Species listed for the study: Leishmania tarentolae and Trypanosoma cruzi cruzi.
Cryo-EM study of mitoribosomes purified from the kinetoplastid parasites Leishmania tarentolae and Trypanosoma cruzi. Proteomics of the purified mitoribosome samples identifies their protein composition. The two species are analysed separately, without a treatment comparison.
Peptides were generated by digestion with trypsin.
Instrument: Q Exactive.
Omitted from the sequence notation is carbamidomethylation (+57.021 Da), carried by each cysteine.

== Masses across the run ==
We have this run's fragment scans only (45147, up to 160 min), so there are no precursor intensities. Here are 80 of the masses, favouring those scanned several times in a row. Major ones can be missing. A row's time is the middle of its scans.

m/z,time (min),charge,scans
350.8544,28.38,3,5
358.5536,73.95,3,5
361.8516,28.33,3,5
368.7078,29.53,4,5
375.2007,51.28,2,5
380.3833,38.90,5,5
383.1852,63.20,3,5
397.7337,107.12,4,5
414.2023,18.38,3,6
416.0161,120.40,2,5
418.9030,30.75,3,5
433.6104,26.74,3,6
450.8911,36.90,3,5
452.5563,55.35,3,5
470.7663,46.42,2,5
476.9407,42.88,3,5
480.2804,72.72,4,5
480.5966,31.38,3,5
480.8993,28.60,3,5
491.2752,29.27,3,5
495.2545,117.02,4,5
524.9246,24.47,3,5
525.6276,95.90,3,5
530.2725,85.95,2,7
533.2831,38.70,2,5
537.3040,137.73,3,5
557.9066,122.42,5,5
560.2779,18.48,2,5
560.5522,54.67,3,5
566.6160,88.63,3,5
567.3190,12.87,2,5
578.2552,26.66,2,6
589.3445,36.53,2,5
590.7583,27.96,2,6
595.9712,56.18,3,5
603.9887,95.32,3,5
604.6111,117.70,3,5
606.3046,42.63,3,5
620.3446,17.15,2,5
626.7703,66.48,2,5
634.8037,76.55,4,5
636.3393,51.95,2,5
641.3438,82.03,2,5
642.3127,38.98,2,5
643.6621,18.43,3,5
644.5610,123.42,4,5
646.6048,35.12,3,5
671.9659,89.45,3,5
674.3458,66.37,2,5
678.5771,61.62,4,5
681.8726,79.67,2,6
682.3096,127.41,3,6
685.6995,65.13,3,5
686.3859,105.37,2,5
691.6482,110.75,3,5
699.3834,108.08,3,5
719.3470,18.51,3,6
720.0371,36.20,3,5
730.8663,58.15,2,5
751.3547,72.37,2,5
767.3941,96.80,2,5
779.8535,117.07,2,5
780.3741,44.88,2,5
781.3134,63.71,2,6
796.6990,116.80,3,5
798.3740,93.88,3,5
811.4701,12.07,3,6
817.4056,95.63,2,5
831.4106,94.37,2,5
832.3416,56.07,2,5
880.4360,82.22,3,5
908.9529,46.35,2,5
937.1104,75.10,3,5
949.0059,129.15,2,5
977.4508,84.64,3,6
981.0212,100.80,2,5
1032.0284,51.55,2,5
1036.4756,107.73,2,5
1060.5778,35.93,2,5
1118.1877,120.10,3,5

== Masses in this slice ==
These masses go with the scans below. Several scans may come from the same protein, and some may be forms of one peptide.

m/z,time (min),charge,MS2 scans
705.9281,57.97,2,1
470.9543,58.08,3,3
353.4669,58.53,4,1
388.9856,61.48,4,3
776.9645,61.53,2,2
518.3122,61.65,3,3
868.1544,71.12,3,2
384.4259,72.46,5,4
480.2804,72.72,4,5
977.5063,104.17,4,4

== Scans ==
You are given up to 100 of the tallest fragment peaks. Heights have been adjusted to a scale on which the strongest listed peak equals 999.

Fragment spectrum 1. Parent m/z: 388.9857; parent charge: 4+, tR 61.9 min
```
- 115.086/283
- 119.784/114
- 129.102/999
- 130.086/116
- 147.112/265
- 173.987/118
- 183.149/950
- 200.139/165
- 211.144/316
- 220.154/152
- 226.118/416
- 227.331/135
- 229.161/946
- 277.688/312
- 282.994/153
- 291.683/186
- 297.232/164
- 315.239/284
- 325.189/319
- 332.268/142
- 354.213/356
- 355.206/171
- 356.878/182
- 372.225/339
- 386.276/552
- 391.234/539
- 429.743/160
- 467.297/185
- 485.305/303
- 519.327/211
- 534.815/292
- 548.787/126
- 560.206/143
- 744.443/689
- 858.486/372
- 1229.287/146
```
Fragment annotation: 147.112: y(1) +K; 391.234: y(3) +PF; 519.327: y(4) +K; 744.443: y(6) +PQ; 858.486: y(7) +N; 429.743: y(7)²⁺; 534.815: y(9)²⁺ +PI; 356.878: y(9)³⁺; 372.225: b(4); 485.305: b(5) +I; 291.683: b(6)²⁺ +P; 129.102: y(1)-H2O; 130.086: y(1)-NH3; 354.213: b(4)-H2O; 467.297: b(5)-H2O; 115.086: a(2); 325.189: int(PIN)
Proposed peptides:
#1 AAKTIPINPQKPFK (99%)

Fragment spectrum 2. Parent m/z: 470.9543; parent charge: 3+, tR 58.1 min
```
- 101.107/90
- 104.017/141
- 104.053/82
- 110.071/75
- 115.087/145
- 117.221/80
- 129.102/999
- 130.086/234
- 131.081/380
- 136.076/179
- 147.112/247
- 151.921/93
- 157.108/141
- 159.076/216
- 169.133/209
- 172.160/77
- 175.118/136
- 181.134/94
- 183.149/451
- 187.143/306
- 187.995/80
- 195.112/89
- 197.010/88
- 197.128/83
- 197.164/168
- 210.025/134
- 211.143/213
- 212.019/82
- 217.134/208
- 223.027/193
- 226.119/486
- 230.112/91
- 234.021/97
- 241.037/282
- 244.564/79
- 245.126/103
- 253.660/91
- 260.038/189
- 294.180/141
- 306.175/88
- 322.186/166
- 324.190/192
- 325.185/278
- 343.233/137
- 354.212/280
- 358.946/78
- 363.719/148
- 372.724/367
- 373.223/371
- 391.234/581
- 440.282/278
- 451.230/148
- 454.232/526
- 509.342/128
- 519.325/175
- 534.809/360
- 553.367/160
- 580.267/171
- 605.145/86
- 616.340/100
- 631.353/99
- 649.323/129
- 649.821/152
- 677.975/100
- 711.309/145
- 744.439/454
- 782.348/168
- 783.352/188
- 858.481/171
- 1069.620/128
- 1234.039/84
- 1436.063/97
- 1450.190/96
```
Compared with scan 1, this peptide measures about 142.07 Da lighter. Shared peaks include scan 1's y(1), y(3), y(4), y(6), y(7) and y(9)²⁺. Moved by the same mass: that scan's b(5) to 343.233 (b(3) here).
Fragment annotation: 147.112: y(1) +K; 294.180: y(2) +F; 391.234: y(3) +P; 519.325: y(4) +K; 744.439: y(6) +PQ; 372.724: y(6)²⁺; 858.481: y(7) +N; 534.809: y(9)²⁺ +PI; 343.233: b(3) +KTI; 440.282: b(4) +P; 553.367: b(5) +I; 129.102: y(1)-H2O; 130.086: y(1)-NH3; 373.223: y(3)-H2O; 101.107: a(1); 325.185: int(PIN); 354.212: int(PQK)
Proposed peptides:
#1 KTIPINPQKPFK (99%)

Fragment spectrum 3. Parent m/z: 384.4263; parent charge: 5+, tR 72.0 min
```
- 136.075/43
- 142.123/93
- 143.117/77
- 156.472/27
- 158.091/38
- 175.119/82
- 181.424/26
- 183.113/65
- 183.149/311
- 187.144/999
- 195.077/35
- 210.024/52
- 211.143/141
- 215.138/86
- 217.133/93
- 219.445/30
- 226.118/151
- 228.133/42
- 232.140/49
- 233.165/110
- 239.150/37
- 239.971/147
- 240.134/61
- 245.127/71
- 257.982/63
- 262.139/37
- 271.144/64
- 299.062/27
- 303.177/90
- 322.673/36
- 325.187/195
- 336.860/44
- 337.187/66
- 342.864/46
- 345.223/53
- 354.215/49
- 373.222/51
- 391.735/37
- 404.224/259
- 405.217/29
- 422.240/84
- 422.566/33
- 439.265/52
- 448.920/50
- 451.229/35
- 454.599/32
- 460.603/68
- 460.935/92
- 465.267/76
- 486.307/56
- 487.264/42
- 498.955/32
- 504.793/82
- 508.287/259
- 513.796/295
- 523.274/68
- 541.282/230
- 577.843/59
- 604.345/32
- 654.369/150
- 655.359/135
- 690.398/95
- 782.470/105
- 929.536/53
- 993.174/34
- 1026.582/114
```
Fragment annotation: 175.119: y(1) +R; 232.140: y(2) +G; 303.177: y(3) +A; 404.224: y(4) +T; 541.282: y(5) +H; 271.144: y(5)²⁺; 654.369: y(6) +L; 782.470: y(7) +K; 391.735: y(7)²⁺; 929.536: y(8) +F; 465.267: y(8)²⁺; 1026.582: y(9) +P; 513.796: y(9)²⁺; 342.864: y(9)³⁺; 577.843: y(10)²⁺ +K; 690.398: y(12)²⁺ +PQ; 460.603: y(12)³⁺; 215.138: b(2) +TI; 158.091: y(1)-NH3; 523.274: y(5)-H2O; 262.139: y(5)-H2O²⁺; 504.793: y(9)-H2O²⁺; 187.144: a(2); 183.149: int(IP-CO); 211.143: int(IP); 217.133: int(PF-CO); 226.118: int(PQ); 228.133: int(IN); 245.127: int(PF); 325.187: int(PIN); 354.215: int(PQK); 373.222: int(KPF); 422.240: int(PINP); 486.307: int(PFKL); 460.935: y(12)³⁺ 13C
Proposed peptides:
#1 TIPINPQKPFKLHTAGR (99%)

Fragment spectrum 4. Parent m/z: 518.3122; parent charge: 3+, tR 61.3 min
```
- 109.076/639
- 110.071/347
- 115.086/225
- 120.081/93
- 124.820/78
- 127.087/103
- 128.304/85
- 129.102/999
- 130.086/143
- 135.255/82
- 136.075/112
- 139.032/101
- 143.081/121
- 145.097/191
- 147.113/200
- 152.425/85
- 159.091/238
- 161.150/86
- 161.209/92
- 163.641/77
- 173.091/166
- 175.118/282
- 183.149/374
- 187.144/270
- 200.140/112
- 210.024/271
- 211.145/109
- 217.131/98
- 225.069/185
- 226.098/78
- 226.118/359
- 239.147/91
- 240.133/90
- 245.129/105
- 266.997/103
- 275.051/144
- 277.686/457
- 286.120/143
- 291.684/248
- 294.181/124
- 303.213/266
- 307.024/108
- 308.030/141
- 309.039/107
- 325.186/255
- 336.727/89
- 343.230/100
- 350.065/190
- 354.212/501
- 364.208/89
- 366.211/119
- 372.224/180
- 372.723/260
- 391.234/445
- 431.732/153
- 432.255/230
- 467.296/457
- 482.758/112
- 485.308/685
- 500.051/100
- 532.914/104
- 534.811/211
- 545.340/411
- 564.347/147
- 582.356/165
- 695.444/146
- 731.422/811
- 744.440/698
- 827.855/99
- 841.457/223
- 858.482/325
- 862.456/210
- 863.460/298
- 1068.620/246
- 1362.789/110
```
The same neutral mass as scan 1, in a different charge state. The peaks in common include that scan's b(4), b(5), b(6)²⁺, y(1), y(3), y(6), y(7) and y(9)²⁺.
Fragment annotation: 147.113: y(1) +K; 294.181: y(2) +F; 391.234: y(3) +P; 744.440: y(6) +PQK; 372.723: y(6)²⁺; 858.482: y(7) +N; 1068.620: y(9) +PI; 534.811: y(9)²⁺; 143.081: b(2) +AA; 372.224: b(4) +KT; 485.308: b(5) +I; 582.356: b(6) +P; 291.684: b(6)²⁺; 695.444: b(7) +I; 129.102: y(1)-H2O; 130.086: y(1)-NH3; 364.208: y(6)-NH3²⁺; 841.457: y(7)-NH3; 127.087: b(3)-H2O²⁺; 354.212: b(4)-H2O; 467.296: b(5)-H2O; 564.347: b(6)-H2O; 115.086: a(2); 325.186: int(PIN); 120.081: F immonium
Proposed peptides:
#1 AAKTIPINPQKPFK (99%)

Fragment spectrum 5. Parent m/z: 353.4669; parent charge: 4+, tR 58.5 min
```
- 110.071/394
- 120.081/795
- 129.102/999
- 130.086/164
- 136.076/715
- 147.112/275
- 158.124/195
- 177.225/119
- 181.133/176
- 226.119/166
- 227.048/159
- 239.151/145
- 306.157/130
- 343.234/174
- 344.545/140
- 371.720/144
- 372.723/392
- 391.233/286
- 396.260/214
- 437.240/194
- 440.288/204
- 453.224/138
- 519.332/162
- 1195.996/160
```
Same neutral mass as scan 2, in a different charge state and at about the same time. Recurring here: that scan's b(3), b(4), y(1), y(3), y(4) and y(6)²⁺.
Fragment annotation: 147.112: y(1) +K; 391.233: y(3) +PF; 519.332: y(4) +K; 372.723: y(6)²⁺ +PQ; 343.234: b(3) +KTI; 440.288: b(4) +P; 129.102: y(1)-H2O; 130.086: y(1)-NH3; 120.081: F immonium
Proposed peptides:
#1 KTIPINPQKPFK (99%)

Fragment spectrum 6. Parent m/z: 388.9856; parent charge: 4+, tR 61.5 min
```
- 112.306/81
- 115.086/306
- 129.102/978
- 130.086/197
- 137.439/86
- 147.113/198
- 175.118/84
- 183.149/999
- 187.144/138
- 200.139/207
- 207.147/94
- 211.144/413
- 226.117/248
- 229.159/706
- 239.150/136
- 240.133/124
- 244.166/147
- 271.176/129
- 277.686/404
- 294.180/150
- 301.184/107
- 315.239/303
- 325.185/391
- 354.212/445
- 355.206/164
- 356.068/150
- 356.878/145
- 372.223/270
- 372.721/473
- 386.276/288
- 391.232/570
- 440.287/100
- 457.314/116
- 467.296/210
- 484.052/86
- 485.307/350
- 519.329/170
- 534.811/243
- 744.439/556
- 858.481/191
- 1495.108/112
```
The same precursor as scan 1 and at about the same time. The peaks in common include that scan's b(5), y(1), y(3), y(4), y(6), y(7), y(9)²⁺ and y(9)³⁺.
Fragment annotation: 147.113: y(1) +K; 294.180: y(2) +F; 391.232: y(3) +P; 519.329: y(4) +K; 744.439: y(6) +PQ; 372.721: y(6)²⁺; 858.481: y(7) +N; 534.811: y(9)²⁺ +PI; 356.878: y(9)³⁺; 271.176: b(3) +AAK; 372.223: b(4) +T; 485.307: b(5) +I; 129.102: y(1)-H2O; 130.086: y(1)-NH3; 354.212: b(4)-H2O; 467.296: b(5)-H2O; 115.086: a(2); 457.314: a(5); 183.149: int(IP-CO); 200.139: int(AK); 211.144: int(IP); 226.117: int(PQ); 301.184: int(AKT); 325.185: int(PIN); 440.287: int(KTIP)
Proposed peptides:
#1 AAKTIPINPQKPFK (98%)

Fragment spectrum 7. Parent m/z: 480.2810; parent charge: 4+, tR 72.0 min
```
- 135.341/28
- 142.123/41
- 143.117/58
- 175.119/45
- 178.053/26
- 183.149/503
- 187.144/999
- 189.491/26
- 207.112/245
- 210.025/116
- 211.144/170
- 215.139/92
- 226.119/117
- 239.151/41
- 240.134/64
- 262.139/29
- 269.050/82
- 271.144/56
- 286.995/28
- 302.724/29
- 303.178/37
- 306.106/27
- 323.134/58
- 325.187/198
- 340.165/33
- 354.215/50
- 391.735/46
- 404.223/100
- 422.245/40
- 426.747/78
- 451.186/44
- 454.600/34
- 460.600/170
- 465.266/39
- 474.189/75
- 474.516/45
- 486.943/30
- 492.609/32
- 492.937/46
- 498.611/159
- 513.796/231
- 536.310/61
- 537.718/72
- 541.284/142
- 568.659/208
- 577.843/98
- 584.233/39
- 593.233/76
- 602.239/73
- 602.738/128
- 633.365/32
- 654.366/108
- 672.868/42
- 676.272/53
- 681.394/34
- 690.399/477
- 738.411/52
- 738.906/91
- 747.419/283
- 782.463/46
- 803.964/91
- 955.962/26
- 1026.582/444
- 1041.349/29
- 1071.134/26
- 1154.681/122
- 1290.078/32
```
The same neutral mass as scan 3, at another charge and at about the same time. Recurring here: that scan's y(7), y(7)²⁺, y(8)²⁺, y(9), y(9)²⁺, y(10)²⁺, y(12)²⁺ and y(12)³⁺.
Fragment annotation: 175.119: y(1) +R; 303.178: y(3) +AG; 404.223: y(4) +T; 541.284: y(5) +H; 271.144: y(5)²⁺; 654.366: y(6) +L; 782.463: y(7) +K; 391.735: y(7)²⁺; 465.266: y(8)²⁺ +F; 1026.582: y(9) +P; 513.796: y(9)²⁺; 1154.681: y(10) +K; 577.843: y(10)²⁺; 690.399: y(12)²⁺ +PQ; 460.600: y(12)³⁺; 747.419: y(13)²⁺ +N; 498.611: y(13)³⁺; 803.964: y(14)²⁺ +I; 536.310: y(14)³⁺; 568.659: y(15)³⁺ +P; 426.747: y(15)⁴⁺; 215.139: b(2) +TI; 262.139: y(5)-H2O²⁺; 633.365: y(11)-NH3²⁺; 681.394: y(12)-H2O²⁺; 738.411: y(13)-H2O²⁺; 738.906: y(13)-NH3²⁺; 187.144: a(2); 183.149: int(IP-CO); 211.144: int(IP); 226.119: int(PQ); 325.187: int(PIN); 354.215: int(PQK)
Proposed peptides:
#1 TIPINPQKPFKLHTAGR (99%)

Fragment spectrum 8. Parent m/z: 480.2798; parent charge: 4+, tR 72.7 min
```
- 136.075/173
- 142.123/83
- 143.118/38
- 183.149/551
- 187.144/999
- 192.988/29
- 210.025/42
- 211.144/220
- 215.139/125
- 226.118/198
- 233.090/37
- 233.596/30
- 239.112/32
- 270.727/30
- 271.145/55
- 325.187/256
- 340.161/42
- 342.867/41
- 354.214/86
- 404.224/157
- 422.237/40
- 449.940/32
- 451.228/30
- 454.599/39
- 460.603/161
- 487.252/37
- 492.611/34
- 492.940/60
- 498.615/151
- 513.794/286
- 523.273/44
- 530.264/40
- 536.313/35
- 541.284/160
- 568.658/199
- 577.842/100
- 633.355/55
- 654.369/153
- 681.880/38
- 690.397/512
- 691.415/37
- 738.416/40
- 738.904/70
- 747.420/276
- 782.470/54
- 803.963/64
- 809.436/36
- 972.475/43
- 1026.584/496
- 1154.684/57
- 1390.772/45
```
The same precursor as scan 7. The peaks in common include that scan's y(10)²⁺, y(12)²⁺, y(12)³⁺, y(13)²⁺, y(13)³⁺, y(14)²⁺, y(14)³⁺ and y(15)³⁺.
Fragment annotation: 404.224: y(4); 541.284: y(5) +H; 271.145: y(5)²⁺; 654.369: y(6) +L; 782.470: y(7) +K; 1026.584: y(9) +PF; 513.794: y(9)²⁺; 342.867: y(9)³⁺; 1154.684: y(10) +K; 577.842: y(10)²⁺; 690.397: y(12)²⁺ +PQ; 460.603: y(12)³⁺; 747.420: y(13)²⁺ +N; 498.615: y(13)³⁺; 803.963: y(14)²⁺ +I; 536.313: y(14)³⁺; 568.658: y(15)³⁺ +P; 215.139: b(2) +TI; 523.273: y(5)-H2O; 633.355: y(11)-NH3²⁺; 681.880: y(12)-NH3²⁺; 738.416: y(13)-H2O²⁺; 738.904: y(13)-NH3²⁺; 187.144: a(2); 183.149: int(IP-CO); 211.144: int(IP); 226.118: int(PQ); 239.112: int(HT); 325.187: int(PIN); 340.161: int(NPQ); 354.214: int(PQK); 422.237: int(PINP)
Proposed peptides:
#1 TIPINPQKPFKLHTAGR (99%)

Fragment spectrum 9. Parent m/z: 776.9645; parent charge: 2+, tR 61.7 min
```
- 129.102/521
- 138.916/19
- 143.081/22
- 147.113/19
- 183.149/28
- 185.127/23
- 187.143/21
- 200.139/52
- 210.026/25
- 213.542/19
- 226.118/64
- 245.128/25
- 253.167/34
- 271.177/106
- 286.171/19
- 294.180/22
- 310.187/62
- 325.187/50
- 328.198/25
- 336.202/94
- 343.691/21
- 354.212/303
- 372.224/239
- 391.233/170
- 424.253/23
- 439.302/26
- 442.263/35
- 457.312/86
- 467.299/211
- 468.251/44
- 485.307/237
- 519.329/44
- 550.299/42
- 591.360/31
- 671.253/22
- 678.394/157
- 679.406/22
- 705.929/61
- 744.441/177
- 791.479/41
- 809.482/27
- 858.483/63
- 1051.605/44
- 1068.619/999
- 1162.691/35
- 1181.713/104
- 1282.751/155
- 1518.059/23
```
The same neutral mass as scan 4, in a different charge state and at about the same time. Recurring here: that scan's b(4), b(5), y(1), y(2), y(3), y(6), y(7) and y(9).
Fragment annotation: 147.113: y(1) +K; 294.180: y(2) +F; 391.233: y(3) +P; 519.329: y(4) +K; 744.441: y(6) +PQ; 858.483: y(7) +N; 1068.619: y(9) +PI; 1181.713: y(10) +I; 591.360: y(10)²⁺; 1282.751: y(11) +T; 705.929: y(12)²⁺ +K; 143.081: b(2) +AA; 271.177: b(3) +K; 372.224: b(4) +T; 485.307: b(5) +I; 809.482: b(8) +PIN; 1162.691: b(11) +PQK; 129.102: y(1)-H2O; 1051.605: y(9)-NH3; 253.167: b(3)-H2O; 354.212: b(4)-H2O; 467.299: b(5)-H2O; 791.479: b(8)-H2O; 457.312: a(5); 200.139: int(AK); 226.118: int(PQ); 245.128: int(PF); 325.187: int(PIN); 550.299: int(PINPQ); 678.394: int(PINPQK)
Proposed peptides:
#1 AAKTIPINPQKPFK (99%)

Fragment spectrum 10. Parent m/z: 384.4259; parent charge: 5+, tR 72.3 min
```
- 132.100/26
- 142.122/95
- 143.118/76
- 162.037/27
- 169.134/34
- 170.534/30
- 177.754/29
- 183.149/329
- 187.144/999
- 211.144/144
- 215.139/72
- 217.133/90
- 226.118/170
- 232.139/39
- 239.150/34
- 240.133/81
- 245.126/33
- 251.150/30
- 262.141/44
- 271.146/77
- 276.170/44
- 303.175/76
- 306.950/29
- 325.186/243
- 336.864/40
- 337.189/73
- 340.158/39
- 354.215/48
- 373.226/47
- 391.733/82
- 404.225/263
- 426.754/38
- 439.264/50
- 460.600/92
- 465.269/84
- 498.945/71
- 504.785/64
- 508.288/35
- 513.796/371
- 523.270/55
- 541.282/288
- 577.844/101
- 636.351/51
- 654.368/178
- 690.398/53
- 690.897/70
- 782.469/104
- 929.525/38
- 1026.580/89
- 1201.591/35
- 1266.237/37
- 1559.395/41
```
Same neutral mass as scan 7, in a different charge state and at about the same time. Shared peaks include scan 7's y(7), y(7)²⁺, y(8)²⁺, y(9), y(9)²⁺, y(10)²⁺, y(12)²⁺ and y(12)³⁺.
Fragment annotation: 232.139: y(2) +GR; 303.175: y(3) +A; 404.225: y(4) +T; 541.282: y(5) +H; 271.146: y(5)²⁺; 654.368: y(6) +L; 782.469: y(7) +K; 391.733: y(7)²⁺; 929.525: y(8) +F; 465.269: y(8)²⁺; 1026.580: y(9) +P; 513.796: y(9)²⁺; 577.844: y(10)²⁺ +K; 690.398: y(12)²⁺ +PQ; 460.600: y(12)³⁺; 215.139: b(2) +TI; 523.270: y(5)-H2O; 262.141: y(5)-H2O²⁺; 636.351: y(6)-H2O; 504.785: y(9)-H2O²⁺; 187.144: a(2); 183.149: int(IP-CO); 211.144: int(IP); 217.133: int(PF-CO); 226.118: int(PQ); 245.126: int(PF); 251.150: int(LH); 276.170: int(FK); 325.186: int(PIN); 340.158: int(NPQ); 354.215: int(PQK); 373.226: int(KPF); 690.897: y(12)²⁺ 13C
Proposed peptides:
#1 TIPINPQKPFKLHTAGR (99%)

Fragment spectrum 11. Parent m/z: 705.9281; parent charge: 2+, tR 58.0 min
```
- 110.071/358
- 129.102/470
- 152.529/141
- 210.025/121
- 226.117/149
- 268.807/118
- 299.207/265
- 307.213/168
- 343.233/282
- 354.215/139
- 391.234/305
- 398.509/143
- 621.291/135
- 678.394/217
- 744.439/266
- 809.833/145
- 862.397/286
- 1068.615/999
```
The same neutral mass as scan 2, at another charge and at about the same time. The peaks in common include scan 2's b(3), y(3) and y(6).
Fragment annotation: 391.234: y(3) +PFK; 744.439: y(6) +PQK; 1068.615: y(9) +PIN; 343.233: b(3) +KTI; 129.102: y(1)-H2O; 354.215: int(PQK); 678.394: int(PINPQK)
Proposed peptides:
#1 KTIPINPQKPFK (80%)
#2 something unlisted (20%)

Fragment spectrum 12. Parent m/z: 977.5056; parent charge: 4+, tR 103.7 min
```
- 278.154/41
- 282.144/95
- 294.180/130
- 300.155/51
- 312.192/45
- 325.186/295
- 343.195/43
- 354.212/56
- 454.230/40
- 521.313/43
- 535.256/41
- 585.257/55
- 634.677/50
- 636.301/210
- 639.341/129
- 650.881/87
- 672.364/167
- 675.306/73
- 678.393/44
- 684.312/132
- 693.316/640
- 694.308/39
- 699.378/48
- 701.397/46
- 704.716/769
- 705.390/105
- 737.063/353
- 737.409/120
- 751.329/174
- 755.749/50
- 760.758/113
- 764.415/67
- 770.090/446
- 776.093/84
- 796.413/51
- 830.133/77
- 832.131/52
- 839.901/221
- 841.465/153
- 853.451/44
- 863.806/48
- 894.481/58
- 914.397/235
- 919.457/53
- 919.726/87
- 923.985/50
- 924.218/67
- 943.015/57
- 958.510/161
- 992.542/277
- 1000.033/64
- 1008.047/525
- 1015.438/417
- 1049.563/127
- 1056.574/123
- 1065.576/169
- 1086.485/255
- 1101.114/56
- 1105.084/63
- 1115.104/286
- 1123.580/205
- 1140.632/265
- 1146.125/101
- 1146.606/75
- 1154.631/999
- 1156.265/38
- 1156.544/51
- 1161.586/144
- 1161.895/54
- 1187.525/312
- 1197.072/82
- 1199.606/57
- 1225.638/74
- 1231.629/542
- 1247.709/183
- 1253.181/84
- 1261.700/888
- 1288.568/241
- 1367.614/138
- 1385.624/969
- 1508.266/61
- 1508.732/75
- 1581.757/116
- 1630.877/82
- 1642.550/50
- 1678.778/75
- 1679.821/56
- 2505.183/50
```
Compared with scan 7, this peptide measures about 1988.90 Da heavier. Moved by the same mass, divided by the ion's charge: that scan's y(9)²⁺ to 1508.266 (y(27)²⁺ here), y(12)³⁺ to 1123.580 (y(30)³⁺ here), y(13)³⁺ to 1161.586 (y(31)³⁺ here), y(15)³⁺ to 1231.629 (y(33)³⁺ here).
Fragment annotation: 278.154: y(2) +MK; 535.256: y(4) +EQ; 636.301: y(5) +T; 751.329: y(6) +D; 914.397: y(7) +Y; 1015.438: y(8) +T; 1086.485: y(9) +A; 1187.525: y(10) +T; 1288.568: y(11) +T; 1385.624: y(12) +P; 693.316: y(12)²⁺; 1581.757: y(14) +PV; 1678.778: y(15) +P; 839.901: y(15)²⁺; 1197.072: y(22)²⁺; 1508.266: y(27)²⁺; 1123.580: y(30)³⁺ +PQK; 1161.586: y(31)³⁺ +N; 1231.629: y(33)³⁺ +PI; 312.192: b(3) +TIP; 1008.047: b(18)²⁺; 1065.576: b(19)²⁺ +D; 1115.104: b(20)²⁺ +V; 776.093: b(21)³⁺ +P; 1261.700: b(23)²⁺ +PV; 841.465: b(23)³⁺; 585.257: y(10)-H2O²⁺; 1367.614: y(12)-H2O; 684.312: y(12)-H2O²⁺; 294.180: b(3)-H2O; 521.313: b(5)-H2O; 1247.709: b(11)-NH3; 1056.574: b(19)-H2O²⁺; 1154.631: b(21)-H2O²⁺; 1253.181: b(23)-NH3²⁺; 282.144: int(PTT-H2O); 300.155: int(PTT); 325.186: int(PIN); 354.212: int(PQK); 678.393: int(PINPQK)
Proposed peptides:
#1 TIPINPQKPFKLHTAGRDDVPPVPTTATYDTEQMK (99%)

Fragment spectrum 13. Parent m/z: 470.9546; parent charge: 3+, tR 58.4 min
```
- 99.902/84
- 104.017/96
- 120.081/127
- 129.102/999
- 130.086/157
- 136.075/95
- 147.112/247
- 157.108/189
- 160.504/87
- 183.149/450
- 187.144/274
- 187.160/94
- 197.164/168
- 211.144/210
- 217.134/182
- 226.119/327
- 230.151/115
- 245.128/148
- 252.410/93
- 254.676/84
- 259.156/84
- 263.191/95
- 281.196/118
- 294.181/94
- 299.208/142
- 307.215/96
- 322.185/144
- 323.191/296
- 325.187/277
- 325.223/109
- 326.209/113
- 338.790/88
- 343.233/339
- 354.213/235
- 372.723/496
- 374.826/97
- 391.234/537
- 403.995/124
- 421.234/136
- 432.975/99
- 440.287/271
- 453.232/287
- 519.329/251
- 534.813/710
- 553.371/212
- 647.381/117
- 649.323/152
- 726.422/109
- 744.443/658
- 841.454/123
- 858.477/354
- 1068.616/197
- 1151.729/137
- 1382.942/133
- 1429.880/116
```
Same precursor as scan 2 and at about the same time. The peaks in common include that scan's y(1), y(2), y(3), y(4), y(6), y(6)²⁺, y(7) and y(9)²⁺.
Fragment annotation: 147.112: y(1) +K; 294.181: y(2) +F; 391.234: y(3) +P; 519.329: y(4) +K; 647.381: y(5) +Q; 744.443: y(6) +P; 372.723: y(6)²⁺; 858.477: y(7) +N; 1068.616: y(9) +PI; 534.813: y(9)²⁺; 230.151: b(2) +KT; 343.233: b(3) +I; 440.287: b(4) +P; 553.371: b(5) +I; 129.102: y(1)-H2O; 130.086: y(1)-NH3; 841.454: y(7)-NH3; 421.234: y(7)-NH3²⁺; 325.223: b(3)-H2O; 326.209: b(3)-NH3; 183.149: int(IP-CO); 211.144: int(IP); 217.134: int(PF-CO); 226.119: int(PQ); 245.128: int(PF); 325.187: int(PIN); 354.213: int(PQK); 120.081: F immonium
Proposed peptides:
#1 KTIPINPQKPFK (99%)

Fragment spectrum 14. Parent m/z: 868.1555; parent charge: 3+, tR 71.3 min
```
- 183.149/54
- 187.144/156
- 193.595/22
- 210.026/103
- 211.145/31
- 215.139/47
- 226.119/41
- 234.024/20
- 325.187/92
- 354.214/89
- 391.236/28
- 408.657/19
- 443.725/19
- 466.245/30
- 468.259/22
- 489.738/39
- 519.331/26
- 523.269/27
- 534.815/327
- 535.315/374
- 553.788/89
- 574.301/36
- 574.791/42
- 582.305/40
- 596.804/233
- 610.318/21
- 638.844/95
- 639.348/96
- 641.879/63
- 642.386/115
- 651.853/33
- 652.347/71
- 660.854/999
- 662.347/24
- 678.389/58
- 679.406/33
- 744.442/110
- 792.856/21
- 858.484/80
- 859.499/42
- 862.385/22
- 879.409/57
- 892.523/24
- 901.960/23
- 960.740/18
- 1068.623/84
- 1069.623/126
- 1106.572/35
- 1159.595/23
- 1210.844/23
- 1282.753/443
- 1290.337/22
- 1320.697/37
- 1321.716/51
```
Fragment annotation: 391.236: y(3) +PFK; 519.331: y(4) +K; 744.442: y(6) +PQ; 858.484: y(7) +N; 1068.623: y(9) +PI; 534.815: y(9)²⁺; 1282.753: y(11) +TI; 641.879: y(11)²⁺; 325.187: int(PIN); 354.214: int(PQK); 468.259: int(NPQK); 535.315: y(9)²⁺ 13C; 642.386: y(11)²⁺ 13C; 1069.623: y(9) 13C
Proposed peptides:
#1 FRSASCILLAAKTIPINPQKPFK with an M+2 precursor (70%)
#2 something unlisted (30%)

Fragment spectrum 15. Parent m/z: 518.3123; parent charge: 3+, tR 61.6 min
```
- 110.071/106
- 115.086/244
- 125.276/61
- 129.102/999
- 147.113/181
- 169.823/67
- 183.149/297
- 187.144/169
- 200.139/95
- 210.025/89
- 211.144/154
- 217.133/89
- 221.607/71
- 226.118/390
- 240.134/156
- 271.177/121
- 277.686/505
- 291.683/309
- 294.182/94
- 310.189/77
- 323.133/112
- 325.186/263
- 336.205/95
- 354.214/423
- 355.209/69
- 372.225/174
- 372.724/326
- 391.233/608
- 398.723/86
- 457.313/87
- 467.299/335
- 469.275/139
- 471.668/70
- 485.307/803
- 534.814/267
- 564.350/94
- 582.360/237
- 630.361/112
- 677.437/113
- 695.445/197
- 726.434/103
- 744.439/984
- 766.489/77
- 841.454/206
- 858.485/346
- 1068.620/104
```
The same precursor as scan 4 and at about the same time. Shared peaks include scan 4's y(1), y(2), y(3), y(6), y(6)²⁺, y(7), y(9) and y(9)²⁺.
Fragment annotation: 147.113: y(1) +K; 294.182: y(2) +F; 391.233: y(3) +P; 744.439: y(6) +PQK; 372.724: y(6)²⁺; 858.485: y(7) +N; 1068.620: y(9) +PI; 534.814: y(9)²⁺; 271.177: b(3) +AAK; 372.225: b(4) +T; 485.307: b(5) +I; 582.360: b(6) +P; 291.683: b(6)²⁺; 695.445: b(7) +I; 129.102: y(1)-H2O; 630.361: y(5)-NH3; 841.454: y(7)-NH3; 354.214: b(4)-H2O; 467.299: b(5)-H2O; 564.350: b(6)-H2O; 677.437: b(7)-H2O; 115.086: a(2); 457.313: a(5); 183.149: int(IP-CO); 200.139: int(AK); 211.144: int(IP); 226.118: int(PQ); 325.186: int(PIN)
Proposed peptides:
#1 AAKTIPINPQKPFK (99%)

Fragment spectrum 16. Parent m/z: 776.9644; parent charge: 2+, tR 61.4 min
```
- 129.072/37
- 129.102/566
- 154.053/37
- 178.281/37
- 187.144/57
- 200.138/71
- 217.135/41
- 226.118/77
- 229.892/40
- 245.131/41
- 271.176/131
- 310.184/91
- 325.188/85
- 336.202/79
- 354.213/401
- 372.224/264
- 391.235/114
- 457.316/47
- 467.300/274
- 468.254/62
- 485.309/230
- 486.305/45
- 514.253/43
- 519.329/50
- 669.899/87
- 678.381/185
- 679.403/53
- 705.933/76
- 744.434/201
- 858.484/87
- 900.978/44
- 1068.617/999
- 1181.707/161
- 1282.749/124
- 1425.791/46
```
The same precursor as scan 9 and at about the same time. Shared peaks include that scan's y(3), y(4), y(6), y(7), y(9), y(10), y(11) and y(12)²⁺.
Fragment annotation: 391.235: y(3) +PFK; 519.329: y(4) +K; 744.434: y(6) +PQ; 858.484: y(7) +N; 1068.617: y(9) +PI; 1181.707: y(10) +I; 1282.749: y(11) +T; 705.933: y(12)²⁺ +K; 271.176: b(3) +AAK; 372.224: b(4) +T; 485.309: b(5) +I; 129.102: y(1)-H2O; 354.213: b(4)-H2O; 467.300: b(5)-H2O; 457.316: a(5); 200.138: int(AK); 226.118: int(PQ); 325.188: int(PIN); 468.254: int(NPQK)
Proposed peptides:
#1 AAKTIPINPQKPFK (99%)

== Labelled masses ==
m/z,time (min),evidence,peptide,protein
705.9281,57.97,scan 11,KTIPINPQKPFK (uncertain),"Pyruvate dehydrogenase E1 component subunit alpha (O96865), if the peptide is right"
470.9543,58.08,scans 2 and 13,KTIPINPQKPFK,Pyruvate dehydrogenase E1 component subunit alpha (O96865)
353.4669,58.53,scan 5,KTIPINPQKPFK,Pyruvate dehydrogenase E1 component subunit alpha (O96865)
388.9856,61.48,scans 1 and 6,AAKTIPINPQKPFK,Pyruvate dehydrogenase E1 component subunit alpha (O96865)
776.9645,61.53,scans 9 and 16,AAKTIPINPQKPFK,Pyruvate dehydrogenase E1 component subunit alpha (O96865)
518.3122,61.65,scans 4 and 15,AAKTIPINPQKPFK,Pyruvate dehydrogenase E1 component subunit alpha (O96865)
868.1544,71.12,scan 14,FRSASCILLAAKTIPINPQKPFK with an M+2 precursor (uncertain),"Pyruvate dehydrogenase E1 component subunit alpha (O96865), if the peptide is right"
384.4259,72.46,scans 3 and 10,TIPINPQKPFKLHTAGR,Pyruvate dehydrogenase E1 component subunit alpha (O96865)
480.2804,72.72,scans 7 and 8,TIPINPQKPFKLHTAGR,Pyruvate dehydrogenase E1 component subunit alpha (O96865)
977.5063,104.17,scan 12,TIPINPQKPFKLHTAGRDDVPPVPTTATYDTEQMK,Pyruvate dehydrogenase E1 component subunit alpha (O96865)

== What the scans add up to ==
- Scans 1, 2, 3, 4, 5, 6, 7, 8, 9, 10, 12, 13, 15 and 16: 4 peptides of Pyruvate dehydrogenase E1 component subunit alpha (C3747_2g671, O96865, Trypanosoma cruzi). These scans cover residues 11-48 of its 378 residues. Scans 11 and 14 may belong here too.